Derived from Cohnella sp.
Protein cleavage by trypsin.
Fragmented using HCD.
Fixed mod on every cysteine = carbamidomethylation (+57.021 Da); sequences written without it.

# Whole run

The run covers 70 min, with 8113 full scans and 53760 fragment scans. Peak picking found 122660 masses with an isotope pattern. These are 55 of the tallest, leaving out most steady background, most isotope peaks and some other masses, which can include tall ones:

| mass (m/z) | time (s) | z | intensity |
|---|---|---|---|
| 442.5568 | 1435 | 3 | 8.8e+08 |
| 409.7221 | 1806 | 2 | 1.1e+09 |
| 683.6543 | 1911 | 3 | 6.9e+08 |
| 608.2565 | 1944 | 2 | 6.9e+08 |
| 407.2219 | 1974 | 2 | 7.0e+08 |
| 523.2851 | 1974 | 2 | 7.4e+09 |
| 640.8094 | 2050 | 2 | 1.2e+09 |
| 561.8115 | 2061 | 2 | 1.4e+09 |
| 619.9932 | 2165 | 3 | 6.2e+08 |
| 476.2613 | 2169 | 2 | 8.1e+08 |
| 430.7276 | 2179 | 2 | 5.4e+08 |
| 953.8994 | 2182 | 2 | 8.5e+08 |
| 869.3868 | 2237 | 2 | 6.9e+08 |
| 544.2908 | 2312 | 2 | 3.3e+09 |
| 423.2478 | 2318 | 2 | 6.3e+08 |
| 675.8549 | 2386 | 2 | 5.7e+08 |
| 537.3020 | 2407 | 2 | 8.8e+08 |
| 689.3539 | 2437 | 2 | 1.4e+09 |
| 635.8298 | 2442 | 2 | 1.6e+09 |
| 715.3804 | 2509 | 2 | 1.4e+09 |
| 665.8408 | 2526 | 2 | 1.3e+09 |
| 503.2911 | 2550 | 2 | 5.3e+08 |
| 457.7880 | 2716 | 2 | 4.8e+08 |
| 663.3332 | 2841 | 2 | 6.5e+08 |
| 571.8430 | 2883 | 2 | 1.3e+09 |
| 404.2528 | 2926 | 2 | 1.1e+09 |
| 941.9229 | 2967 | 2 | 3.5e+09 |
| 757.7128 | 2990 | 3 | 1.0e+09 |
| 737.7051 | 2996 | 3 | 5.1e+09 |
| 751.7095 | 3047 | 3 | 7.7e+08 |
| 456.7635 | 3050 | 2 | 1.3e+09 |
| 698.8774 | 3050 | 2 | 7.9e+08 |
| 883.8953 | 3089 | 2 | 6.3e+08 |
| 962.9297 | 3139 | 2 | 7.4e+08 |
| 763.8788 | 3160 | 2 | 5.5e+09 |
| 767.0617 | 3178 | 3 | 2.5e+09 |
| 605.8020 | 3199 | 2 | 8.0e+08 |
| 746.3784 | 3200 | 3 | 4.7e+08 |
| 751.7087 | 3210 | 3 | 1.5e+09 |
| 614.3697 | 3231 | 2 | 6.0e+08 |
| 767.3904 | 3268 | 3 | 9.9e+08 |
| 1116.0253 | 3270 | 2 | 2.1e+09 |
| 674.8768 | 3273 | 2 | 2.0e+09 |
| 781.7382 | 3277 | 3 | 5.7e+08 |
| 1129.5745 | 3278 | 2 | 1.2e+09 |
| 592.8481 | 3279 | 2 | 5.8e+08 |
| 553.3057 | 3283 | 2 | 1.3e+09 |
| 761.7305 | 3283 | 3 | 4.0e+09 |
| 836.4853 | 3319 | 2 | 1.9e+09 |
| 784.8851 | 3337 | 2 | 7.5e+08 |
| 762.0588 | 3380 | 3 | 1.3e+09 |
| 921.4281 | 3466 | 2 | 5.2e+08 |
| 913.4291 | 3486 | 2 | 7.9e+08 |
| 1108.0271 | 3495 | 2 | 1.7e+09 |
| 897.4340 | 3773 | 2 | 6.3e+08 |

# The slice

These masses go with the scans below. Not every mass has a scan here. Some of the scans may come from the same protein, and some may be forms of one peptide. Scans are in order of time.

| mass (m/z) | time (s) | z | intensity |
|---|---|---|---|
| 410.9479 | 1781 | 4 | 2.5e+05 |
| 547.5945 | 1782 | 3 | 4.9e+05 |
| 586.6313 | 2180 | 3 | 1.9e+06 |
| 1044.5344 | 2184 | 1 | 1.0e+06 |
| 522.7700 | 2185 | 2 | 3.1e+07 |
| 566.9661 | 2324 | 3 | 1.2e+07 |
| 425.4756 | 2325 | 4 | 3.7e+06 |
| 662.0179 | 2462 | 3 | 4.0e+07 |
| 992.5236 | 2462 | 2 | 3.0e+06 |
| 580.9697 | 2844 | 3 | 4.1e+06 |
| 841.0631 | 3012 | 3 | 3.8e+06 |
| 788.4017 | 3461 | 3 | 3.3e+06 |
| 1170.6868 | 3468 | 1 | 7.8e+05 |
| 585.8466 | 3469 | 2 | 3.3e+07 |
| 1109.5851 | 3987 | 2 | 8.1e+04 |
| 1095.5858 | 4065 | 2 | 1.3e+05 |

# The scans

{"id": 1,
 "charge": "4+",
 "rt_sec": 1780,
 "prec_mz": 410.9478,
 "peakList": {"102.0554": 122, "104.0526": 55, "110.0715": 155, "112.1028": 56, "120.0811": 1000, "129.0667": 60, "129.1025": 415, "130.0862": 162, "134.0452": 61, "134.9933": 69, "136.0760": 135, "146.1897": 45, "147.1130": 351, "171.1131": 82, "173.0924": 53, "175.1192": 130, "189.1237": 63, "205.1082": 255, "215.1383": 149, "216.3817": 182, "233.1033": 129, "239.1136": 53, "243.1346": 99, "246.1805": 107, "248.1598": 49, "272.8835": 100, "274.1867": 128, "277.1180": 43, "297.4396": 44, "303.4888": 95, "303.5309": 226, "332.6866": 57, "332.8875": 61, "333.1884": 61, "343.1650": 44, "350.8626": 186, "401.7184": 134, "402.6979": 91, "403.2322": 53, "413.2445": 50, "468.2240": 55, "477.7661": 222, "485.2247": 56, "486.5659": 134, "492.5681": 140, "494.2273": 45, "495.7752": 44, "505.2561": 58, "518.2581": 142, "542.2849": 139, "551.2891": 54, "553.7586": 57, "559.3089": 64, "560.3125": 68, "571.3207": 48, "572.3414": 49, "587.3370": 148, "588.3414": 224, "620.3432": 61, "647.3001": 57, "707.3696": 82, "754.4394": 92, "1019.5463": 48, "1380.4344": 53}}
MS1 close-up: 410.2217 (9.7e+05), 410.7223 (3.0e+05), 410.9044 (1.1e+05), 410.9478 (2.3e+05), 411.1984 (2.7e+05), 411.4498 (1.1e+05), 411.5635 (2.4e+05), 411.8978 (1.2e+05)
Annotated peaks:
Imm-E: 102.0554
Imm-H: 110.0715
Imm-F: 120.0811
y(1): 175.1192
y(2): 274.1867
b(2): 277.1180
y(3): 403.2322
b(4): 518.2581
y(5): 647.3001
Best candidate: FEQIHTHTEDEVR
Reliability: confident

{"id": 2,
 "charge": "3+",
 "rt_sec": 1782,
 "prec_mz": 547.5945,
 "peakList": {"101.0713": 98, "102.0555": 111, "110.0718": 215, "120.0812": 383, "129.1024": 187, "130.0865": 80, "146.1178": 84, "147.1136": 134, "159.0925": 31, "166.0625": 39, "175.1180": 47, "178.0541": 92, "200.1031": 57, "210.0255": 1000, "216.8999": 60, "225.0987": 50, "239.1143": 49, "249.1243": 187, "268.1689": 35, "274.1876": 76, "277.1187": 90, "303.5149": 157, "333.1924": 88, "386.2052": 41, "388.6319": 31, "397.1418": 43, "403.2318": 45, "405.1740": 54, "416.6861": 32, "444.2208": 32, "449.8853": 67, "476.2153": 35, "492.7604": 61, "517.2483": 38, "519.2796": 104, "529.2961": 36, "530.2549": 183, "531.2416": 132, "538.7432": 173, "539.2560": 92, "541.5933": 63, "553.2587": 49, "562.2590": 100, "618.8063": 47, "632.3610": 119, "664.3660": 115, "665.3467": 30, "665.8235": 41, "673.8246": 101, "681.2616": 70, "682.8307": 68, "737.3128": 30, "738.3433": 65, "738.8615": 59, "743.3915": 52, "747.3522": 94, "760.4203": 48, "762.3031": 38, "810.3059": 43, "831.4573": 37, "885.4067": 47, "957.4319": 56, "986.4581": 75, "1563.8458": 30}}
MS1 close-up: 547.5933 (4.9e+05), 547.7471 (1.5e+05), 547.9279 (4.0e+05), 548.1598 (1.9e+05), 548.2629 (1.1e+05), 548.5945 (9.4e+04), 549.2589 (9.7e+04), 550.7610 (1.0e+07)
The same neutral mass as scan 1, at another charge and at about the same time. Recurring here: scan 1's b(2), y(1), y(2) and y(3).
Annotated peaks:
Imm-Q: 101.0713
Imm-E: 102.0555
Imm-H: 110.0718
Imm-F: 120.0812
y(1): 175.1180
a(2): 249.1243
y(2): 274.1876
b(2): 277.1187
y(3)-NH3: 386.2052
y(3): 403.2318
b(3): 405.1740
precursor-H2O^3+: 541.5933
b(9)-H2O^2+: 553.2587
b(9)^2+: 562.2590
y(10)^2+: 618.8063
y(11)-H2O^2+: 673.8246
y(11)^2+: 682.8307
b(6)-H2O: 738.3433
y(12)^2+: 747.3522
y(7): 885.4067
y(8): 986.4581
Best candidate: FEQIHTHTEDEVR
Reliability: confident
Likely interfering peptide: AHDENNEAQIGDTVK (3+, m/z 547.59): y(1) 147.1136, y(5) 519.2796, y(6) 632.3610, b(6) 681.2616, y(7) 760.4203, b(7) 810.3059, y(8) 831.4573

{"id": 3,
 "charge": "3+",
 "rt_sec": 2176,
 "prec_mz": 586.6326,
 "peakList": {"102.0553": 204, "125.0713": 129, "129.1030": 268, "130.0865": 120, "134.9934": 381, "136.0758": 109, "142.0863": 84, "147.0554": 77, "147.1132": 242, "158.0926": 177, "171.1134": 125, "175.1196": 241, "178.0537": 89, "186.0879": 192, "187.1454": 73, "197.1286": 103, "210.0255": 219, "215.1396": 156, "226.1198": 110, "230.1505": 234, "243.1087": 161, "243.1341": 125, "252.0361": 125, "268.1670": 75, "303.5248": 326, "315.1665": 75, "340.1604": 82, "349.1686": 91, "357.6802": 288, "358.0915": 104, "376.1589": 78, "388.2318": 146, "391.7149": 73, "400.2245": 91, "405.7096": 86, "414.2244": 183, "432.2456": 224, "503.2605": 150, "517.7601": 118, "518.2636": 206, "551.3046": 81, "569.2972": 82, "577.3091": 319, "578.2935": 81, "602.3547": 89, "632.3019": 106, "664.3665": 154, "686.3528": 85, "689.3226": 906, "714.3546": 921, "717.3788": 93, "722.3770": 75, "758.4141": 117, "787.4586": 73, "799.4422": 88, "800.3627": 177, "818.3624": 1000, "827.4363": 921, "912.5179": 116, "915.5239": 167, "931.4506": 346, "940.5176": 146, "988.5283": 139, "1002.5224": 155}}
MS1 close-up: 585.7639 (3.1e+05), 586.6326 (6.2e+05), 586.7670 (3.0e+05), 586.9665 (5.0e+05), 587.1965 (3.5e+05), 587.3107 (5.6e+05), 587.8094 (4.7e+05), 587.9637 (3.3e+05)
Annotated peaks:
Imm-E: 102.0553
y(1)-NH3: 158.0926
y(1): 175.1196
int. EL-CO: 215.1396
int. EL: 243.1341
b(6)-NH3^2+: 349.1686
b(6)^2+: 357.6802
y(3): 388.2318
b(7)-NH3^2+: 405.7096
b(7)^2+: 414.2244
y(4): 503.2605
y(10)-H2O^2+: 578.2935
y(5): 632.3019
y(6): 689.3226
b(6): 714.3546
a(7): 799.4422
y(7)-H2O: 800.3627
y(7): 818.3624
b(7): 827.4363
y(8): 931.4506
b(8): 940.5176
Best candidate: VRNTNELIEGEDNVR
Reliability: confident

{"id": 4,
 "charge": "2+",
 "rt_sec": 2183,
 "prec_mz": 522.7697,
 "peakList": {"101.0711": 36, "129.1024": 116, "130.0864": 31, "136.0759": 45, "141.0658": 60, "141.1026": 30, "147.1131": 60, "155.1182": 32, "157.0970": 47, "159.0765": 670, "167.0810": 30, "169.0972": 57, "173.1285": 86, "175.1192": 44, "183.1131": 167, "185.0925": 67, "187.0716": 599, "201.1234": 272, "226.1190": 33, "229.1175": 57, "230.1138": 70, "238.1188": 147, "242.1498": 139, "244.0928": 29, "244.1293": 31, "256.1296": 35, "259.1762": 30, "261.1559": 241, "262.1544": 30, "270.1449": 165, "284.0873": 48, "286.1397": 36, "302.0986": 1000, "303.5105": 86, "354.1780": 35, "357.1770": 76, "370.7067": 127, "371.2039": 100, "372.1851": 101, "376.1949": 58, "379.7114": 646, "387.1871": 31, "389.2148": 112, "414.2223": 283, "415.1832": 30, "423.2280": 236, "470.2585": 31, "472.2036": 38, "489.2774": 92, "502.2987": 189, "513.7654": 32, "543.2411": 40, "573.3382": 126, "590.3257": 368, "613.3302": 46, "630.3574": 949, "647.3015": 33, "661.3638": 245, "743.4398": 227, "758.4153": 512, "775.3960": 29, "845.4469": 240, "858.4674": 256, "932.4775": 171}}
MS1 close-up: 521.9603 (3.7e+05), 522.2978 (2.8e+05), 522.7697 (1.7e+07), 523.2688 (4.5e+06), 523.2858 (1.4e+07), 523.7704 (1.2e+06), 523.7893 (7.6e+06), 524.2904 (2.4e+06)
Annotated peaks:
Imm-Q: 101.0711
y(1)-H2O: 129.1024
y(1)-NH3: 130.0864
y(1): 147.1131
a(2): 159.0765
b(2): 187.0716
int. DL: 229.1175
int. LQ: 242.1498
y(2)-NH3: 244.1293
y(2): 261.1559
b(3)-H2O: 284.0873
int. DLG: 286.1397
b(3): 302.0986
int. ADLG: 357.1770
y(3)-H2O: 371.2039
y(3)-NH3: 372.1851
a(4): 387.1871
y(3): 389.2148
b(4): 415.1832
b(5): 472.2036
y(4): 502.2987
precursor-H2O^2+: 513.7654
b(6): 543.2411
y(5): 573.3382
y(6)-NH3: 613.3302
y(6): 630.3574
y(7): 743.4398
y(8): 858.4674
Best candidate: DADLGALQNK
Reliability: confident
Likely interfering peptide: LSSPATLNSR (2+, m/z 523.29): y(1) 175.1192, b(2) 201.1234, y(3) 376.1949, y(4) 489.2774, y(5) 590.3257, y(6) 661.3638, y(7) 758.4153, y(8) 845.4469, y(9) 932.4775

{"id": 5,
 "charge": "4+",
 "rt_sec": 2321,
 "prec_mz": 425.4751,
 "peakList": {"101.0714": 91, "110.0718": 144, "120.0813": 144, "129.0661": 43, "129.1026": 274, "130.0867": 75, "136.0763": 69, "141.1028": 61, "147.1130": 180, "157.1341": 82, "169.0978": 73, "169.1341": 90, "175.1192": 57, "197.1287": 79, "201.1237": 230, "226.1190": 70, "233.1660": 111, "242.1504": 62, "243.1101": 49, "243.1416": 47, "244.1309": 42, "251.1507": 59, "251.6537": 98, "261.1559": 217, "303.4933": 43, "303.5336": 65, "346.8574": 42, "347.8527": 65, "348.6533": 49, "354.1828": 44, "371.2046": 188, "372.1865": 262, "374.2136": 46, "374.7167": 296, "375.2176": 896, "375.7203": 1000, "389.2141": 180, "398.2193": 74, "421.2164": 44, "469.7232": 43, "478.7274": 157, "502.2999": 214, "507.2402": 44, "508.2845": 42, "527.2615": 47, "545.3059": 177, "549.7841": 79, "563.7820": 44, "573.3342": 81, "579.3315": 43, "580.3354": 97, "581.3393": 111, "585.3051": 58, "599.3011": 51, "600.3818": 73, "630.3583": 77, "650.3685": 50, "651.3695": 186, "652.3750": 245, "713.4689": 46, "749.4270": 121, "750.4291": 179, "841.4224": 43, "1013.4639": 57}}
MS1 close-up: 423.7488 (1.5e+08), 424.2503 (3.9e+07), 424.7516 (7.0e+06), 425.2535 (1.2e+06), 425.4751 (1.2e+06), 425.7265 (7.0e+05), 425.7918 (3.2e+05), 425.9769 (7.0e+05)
Compared with scan 4, the neutral mass is about 654.35 Da heavier. Recurring here: that scan's y(1), y(3), y(4), y(5) and y(6). Moved by the same mass: scan 4's b(2) to 841.4224 (b(7) here).
Annotated peaks:
Imm-Q: 101.0714
Imm-H: 110.0718
Imm-F: 120.0813
y(1)-H2O: 129.1026
y(1)-NH3: 130.0867
y(1): 147.1130
a(2): 233.1660
int. LGA: 242.1504
y(4)-NH3^2+: 243.1416
y(2)-NH3: 244.1309
y(4)^2+: 251.6537
y(3)-H2O: 371.2046
y(3)-NH3: 372.1865
y(3): 389.2141
b(3): 398.2193
b(7)^2+: 421.2164
b(8)-H2O^2+: 469.7232
b(8)^2+: 478.7274
y(4): 502.2999
b(4): 527.2615
b(10)^2+: 563.7820
y(5): 573.3342
b(11)^2+: 599.3011
y(6): 630.3583
b(7): 841.4224
Best candidate: LFHEKDADLGALQNK
Reliability: confident

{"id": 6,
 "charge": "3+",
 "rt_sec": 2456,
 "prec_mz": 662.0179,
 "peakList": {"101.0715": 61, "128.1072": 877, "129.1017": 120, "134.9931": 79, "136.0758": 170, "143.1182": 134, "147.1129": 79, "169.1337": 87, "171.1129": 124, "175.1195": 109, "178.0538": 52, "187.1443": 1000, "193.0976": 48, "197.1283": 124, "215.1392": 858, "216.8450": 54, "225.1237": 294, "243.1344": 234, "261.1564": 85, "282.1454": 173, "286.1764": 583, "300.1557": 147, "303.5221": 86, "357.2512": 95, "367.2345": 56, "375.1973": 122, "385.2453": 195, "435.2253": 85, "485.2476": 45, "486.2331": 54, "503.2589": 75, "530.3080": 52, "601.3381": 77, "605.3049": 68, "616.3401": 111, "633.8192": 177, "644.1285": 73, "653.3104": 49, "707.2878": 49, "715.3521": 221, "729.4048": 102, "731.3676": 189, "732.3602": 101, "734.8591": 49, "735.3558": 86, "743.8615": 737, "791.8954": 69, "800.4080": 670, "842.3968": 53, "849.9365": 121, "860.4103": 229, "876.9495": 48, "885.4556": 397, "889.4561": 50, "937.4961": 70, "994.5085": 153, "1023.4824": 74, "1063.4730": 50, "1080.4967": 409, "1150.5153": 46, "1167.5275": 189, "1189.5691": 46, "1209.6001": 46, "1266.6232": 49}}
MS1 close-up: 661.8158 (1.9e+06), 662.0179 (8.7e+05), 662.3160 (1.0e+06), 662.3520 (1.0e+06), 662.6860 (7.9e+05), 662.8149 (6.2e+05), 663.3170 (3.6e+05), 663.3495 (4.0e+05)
Annotated peaks:
Imm-Q: 101.0715
Imm-Y: 136.0758
int. AV-CO: 143.1182
int. AV: 171.1129
y(1): 175.1195
a(2): 187.1443
b(2)-H2O: 197.1283
b(2): 215.1392
b(3): 286.1764
a(4): 357.2512
b(4)-H2O: 367.2345
b(4): 385.2453
y(4): 530.3080
y(5): 601.3381
y(11)^2+: 605.3049
y(12)^2+: 633.8192
y(13)^2+: 715.3521
y(6): 729.4048
y(14)-H2O^2+: 734.8591
y(14)-NH3^2+: 735.3558
y(14)^2+: 743.8615
b(16)^2+: 791.8954
y(15)^2+: 800.4080
y(16)^2+: 849.9365
y(17)-NH3^2+: 876.9495
y(17)^2+: 885.4556
y(8): 937.4961
y(9): 994.5085
y(11): 1209.6001
y(12): 1266.6232
Best candidate: TIAVIGYGSQGHAQAQNLR
Reliability: confident

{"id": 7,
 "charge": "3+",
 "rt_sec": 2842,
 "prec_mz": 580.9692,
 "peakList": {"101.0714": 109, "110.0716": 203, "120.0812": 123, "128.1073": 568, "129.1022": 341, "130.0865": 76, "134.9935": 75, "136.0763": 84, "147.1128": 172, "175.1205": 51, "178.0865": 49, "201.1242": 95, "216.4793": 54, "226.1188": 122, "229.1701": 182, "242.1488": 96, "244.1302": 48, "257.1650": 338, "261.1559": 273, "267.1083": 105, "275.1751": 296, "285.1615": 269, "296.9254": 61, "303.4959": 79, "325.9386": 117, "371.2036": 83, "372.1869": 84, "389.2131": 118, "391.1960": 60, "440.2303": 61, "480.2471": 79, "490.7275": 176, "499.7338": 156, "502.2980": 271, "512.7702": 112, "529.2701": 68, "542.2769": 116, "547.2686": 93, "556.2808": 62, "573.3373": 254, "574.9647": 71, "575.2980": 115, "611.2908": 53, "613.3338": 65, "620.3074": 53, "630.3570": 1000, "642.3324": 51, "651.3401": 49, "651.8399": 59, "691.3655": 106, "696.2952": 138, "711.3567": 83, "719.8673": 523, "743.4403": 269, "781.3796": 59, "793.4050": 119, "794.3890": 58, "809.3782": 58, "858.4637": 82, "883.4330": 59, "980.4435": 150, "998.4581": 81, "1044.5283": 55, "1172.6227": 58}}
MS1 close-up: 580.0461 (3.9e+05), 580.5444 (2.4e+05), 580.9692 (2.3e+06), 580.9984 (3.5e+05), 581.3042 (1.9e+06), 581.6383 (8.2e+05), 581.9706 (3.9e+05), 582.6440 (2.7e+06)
Relative to scan 5, the neutral mass is about 42.01 Da heavier. Recurring here: that scan's y(1), y(3), y(4), y(5) and y(6). Moved by the same mass, divided by the ion's charge: that scan's b(3) to 440.2303, b(7) to 883.4330, b(8)^2+ to 499.7338, b(11)^2+ to 620.3074.
Annotated peaks:
Imm-Q: 101.0714
Imm-H: 110.0716
Imm-F: 120.0812
a(1): 128.1073
y(1)-H2O: 129.1022
y(1)-NH3: 130.0865
y(1): 147.1128
int. LQ: 242.1488
y(2)-NH3: 244.1302
y(2): 261.1559
int. HE: 267.1083
a(2): 275.1751
b(2)-H2O: 285.1615
y(3)-H2O: 371.2036
y(3)-NH3: 372.1869
y(3): 389.2131
b(3): 440.2303
y(13)^3+: 480.2471
b(8)-H2O^2+: 490.7275
b(8)^2+: 499.7338
y(4): 502.2980
y(14)^3+: 529.2701
b(9)-H2O^2+: 547.2686
b(9)^2+: 556.2808
y(5): 573.3373
precursor-H2O^3+: 574.9647
precursor-NH3^3+: 575.2980
b(11)-H2O^2+: 611.2908
y(6)-NH3: 613.3338
b(11)^2+: 620.3074
y(6): 630.3570
y(12)-H2O^2+: 642.3324
y(12)^2+: 651.3401
y(12)^2+ 13C: 651.8399
y(13)-NH3^2+: 711.3567
y(13)^2+: 719.8673
y(7): 743.4403
y(14)^2+: 793.4050
b(6)-H2O: 794.3890
y(8): 858.4637
b(7): 883.4330
b(8)-H2O: 980.4435
b(8): 998.4581
y(10): 1044.5283
y(11): 1172.6227
Best candidate: (ac)-LFHEKDADLGALQNK
Reliability: probable

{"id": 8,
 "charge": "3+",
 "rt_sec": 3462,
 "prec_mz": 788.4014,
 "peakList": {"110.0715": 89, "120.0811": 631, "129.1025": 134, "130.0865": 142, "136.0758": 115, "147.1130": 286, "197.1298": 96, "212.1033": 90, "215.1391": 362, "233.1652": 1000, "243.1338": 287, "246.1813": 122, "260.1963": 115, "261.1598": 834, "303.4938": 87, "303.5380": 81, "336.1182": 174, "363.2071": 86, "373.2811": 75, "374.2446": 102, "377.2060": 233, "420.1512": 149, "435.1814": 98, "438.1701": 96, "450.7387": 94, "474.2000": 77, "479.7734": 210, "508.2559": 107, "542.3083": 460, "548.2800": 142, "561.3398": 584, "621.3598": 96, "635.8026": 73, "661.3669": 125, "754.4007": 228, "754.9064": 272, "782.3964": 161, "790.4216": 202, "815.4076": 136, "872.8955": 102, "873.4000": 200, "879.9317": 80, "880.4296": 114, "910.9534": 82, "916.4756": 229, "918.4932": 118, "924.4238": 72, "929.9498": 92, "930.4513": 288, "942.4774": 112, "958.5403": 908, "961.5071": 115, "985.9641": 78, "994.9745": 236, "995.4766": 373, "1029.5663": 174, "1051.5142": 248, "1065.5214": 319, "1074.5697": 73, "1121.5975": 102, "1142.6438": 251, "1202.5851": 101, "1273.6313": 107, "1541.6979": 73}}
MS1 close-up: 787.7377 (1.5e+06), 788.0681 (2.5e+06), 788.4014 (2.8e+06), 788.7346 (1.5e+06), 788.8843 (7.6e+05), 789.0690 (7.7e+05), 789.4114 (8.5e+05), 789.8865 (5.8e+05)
Annotated peaks:
Imm-H: 110.0715
Imm-F: 120.0811
y(1)-H2O: 129.1025
y(1)-NH3: 130.0865
Imm-Y: 136.0758
y(1): 147.1130
y(3)^2+: 197.1298
int. IE-CO: 215.1391
a(2): 233.1652
int. IE: 243.1338
y(2): 246.1813
b(2): 261.1598
b(3): 374.2446
int. TEGW: 474.2000
y(5): 561.3398
y(14)^2+: 815.4076
y(15)^2+: 879.9317
y(15)^2+ 13C: 880.4296
y(16)^2+: 930.4513
y(17)-H2O^2+: 985.9641
y(17)^2+: 994.9745
y(17)^2+ 13C: 995.4766
y(18)^2+: 1051.5142
y(9): 1065.5214
y(10): 1202.5851
y(11): 1273.6313
Best candidate: LFIETEGWIAHPYEDPAFVK selected as M+1
Reliability: confident

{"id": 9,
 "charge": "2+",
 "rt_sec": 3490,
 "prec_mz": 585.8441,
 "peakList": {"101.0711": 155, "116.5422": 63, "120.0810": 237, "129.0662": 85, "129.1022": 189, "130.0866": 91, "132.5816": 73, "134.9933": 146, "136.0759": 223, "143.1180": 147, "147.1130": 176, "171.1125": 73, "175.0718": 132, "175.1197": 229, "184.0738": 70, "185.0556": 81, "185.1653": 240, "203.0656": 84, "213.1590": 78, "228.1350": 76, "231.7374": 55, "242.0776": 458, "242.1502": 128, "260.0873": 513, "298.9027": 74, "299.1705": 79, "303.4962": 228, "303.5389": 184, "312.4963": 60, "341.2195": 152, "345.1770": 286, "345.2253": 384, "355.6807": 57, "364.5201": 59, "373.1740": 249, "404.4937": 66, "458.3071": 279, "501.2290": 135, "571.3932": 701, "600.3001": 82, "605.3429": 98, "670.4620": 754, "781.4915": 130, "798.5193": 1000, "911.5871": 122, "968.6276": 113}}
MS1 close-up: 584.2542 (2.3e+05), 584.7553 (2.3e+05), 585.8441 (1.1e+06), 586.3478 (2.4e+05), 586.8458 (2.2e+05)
Annotated peaks:
Imm-Q: 101.0711
int. GL-CO: 143.1180
int. GL: 171.1125
a(2): 175.0718
y(1): 175.1197
b(2)-H2O: 185.0556
int. VI-CO: 185.1653
b(2): 203.0656
int. VI: 213.1590
int. QV: 228.1350
b(3)-H2O: 242.0776
int. LQ: 242.1502
b(3): 260.0873
int. GLQ: 299.1705
int. LQV: 341.2195
a(4): 345.1770
y(3): 345.2253
b(4): 373.1740
y(4): 458.3071
b(5): 501.2290
y(5): 571.3932
b(6): 600.3001
y(6): 670.4620
y(7)-NH3: 781.4915
y(7): 798.5193
y(9): 968.6276
Best candidate: DSGLQVIIGLR
Reliability: confident

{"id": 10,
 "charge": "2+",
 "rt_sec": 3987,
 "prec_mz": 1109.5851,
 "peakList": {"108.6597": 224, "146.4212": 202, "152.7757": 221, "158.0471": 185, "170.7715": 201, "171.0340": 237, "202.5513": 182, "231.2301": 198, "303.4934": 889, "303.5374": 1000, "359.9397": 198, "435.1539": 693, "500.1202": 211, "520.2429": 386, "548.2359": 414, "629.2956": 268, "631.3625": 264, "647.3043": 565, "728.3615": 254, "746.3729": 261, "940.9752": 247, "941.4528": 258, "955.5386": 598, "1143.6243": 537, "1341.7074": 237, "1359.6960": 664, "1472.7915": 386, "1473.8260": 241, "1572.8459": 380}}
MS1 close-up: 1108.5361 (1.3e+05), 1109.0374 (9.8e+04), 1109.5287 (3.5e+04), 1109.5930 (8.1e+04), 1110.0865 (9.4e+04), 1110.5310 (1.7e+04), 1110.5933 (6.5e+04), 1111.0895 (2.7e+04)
Annotated peaks:
b(3): 435.1539
a(4): 520.2429
b(4): 548.2359
b(5)-H2O: 629.2956
y(5): 631.3625
b(5): 647.3043
b(6)-H2O: 728.3615
b(6): 746.3729
y(8): 955.5386
y(10): 1143.6243
y(12)-H2O: 1341.7074
y(12): 1359.6960
y(13): 1472.7915
Best candidate: TW(diox)DIVVLSESTPNIEELLK
Reliability: possible

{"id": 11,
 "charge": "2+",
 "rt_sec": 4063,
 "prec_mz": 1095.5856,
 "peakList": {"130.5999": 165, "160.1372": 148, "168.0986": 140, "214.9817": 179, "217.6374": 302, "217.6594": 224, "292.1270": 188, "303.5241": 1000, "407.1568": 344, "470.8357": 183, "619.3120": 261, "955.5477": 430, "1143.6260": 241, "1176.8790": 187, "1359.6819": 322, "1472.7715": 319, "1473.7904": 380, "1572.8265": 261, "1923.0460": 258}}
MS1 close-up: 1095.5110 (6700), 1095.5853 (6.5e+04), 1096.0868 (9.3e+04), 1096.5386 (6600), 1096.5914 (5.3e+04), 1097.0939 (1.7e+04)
Annotated peaks:
b(2): 292.1270
b(3): 407.1568
b(5): 619.3120
y(8): 955.5477
y(10): 1143.6260
y(12): 1359.6819
y(13): 1472.7715
Best candidate: TW(kyn)DIVVLSESTPNIEELLK
Reliability: possible

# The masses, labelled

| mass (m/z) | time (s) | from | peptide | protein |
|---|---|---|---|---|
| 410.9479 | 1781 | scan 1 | FEQIHTHTEDEVR | mtnD |
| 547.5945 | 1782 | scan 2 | FEQIHTHTEDEVR | mtnD |
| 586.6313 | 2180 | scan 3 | VRNTNELIEGEDNVR | mtnD |
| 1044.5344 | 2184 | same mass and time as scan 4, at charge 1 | DADLGALQNK | ilvC |
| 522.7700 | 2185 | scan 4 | DADLGALQNK | ilvC |
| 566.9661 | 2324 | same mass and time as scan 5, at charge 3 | LFHEKDADLGALQNK | ilvC |
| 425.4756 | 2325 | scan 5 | LFHEKDADLGALQNK | ilvC |
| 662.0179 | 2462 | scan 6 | TIAVIGYGSQGHAQAQNLR | ilvC |
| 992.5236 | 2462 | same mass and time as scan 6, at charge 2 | TIAVIGYGSQGHAQAQNLR | ilvC |
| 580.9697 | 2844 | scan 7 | (ac)-LFHEKDADLGALQNK | ilvC |
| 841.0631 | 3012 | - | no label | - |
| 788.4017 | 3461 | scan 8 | LFIETEGWIAHPYEDPAFVK selected as M+1 | mtnD |
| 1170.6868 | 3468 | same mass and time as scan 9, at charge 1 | DSGLQVIIGLR | ilvC |
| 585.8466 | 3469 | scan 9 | DSGLQVIIGLR | ilvC |
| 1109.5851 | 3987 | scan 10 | TW(diox)DIVVLSESTPNIEELLK (only a guess) | mtnD, if the peptide is right |
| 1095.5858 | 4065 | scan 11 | TW(kyn)DIVVLSESTPNIEELLK (only a guess) | mtnD, if the peptide is right |

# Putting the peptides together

- Scans 1, 2, 3 and 8: 3 peptides of Acireductone dioxygenase (mtnD, A0ABT6TFK9, Cohnella hashimotonis). These scans cover residues 6-20, 95-107 and 160-179 of its 179 residues. Scans 10 and 11 may belong here too.
- Scans 4, 5, 6, 7 and 9: 4 peptides of Ketol-acid reductoisomerase (NADP(+)) (ilvC, A0ABT6TK08, Cohnella hashimotonis). These scans cover residues 5-49 of its 330 residues.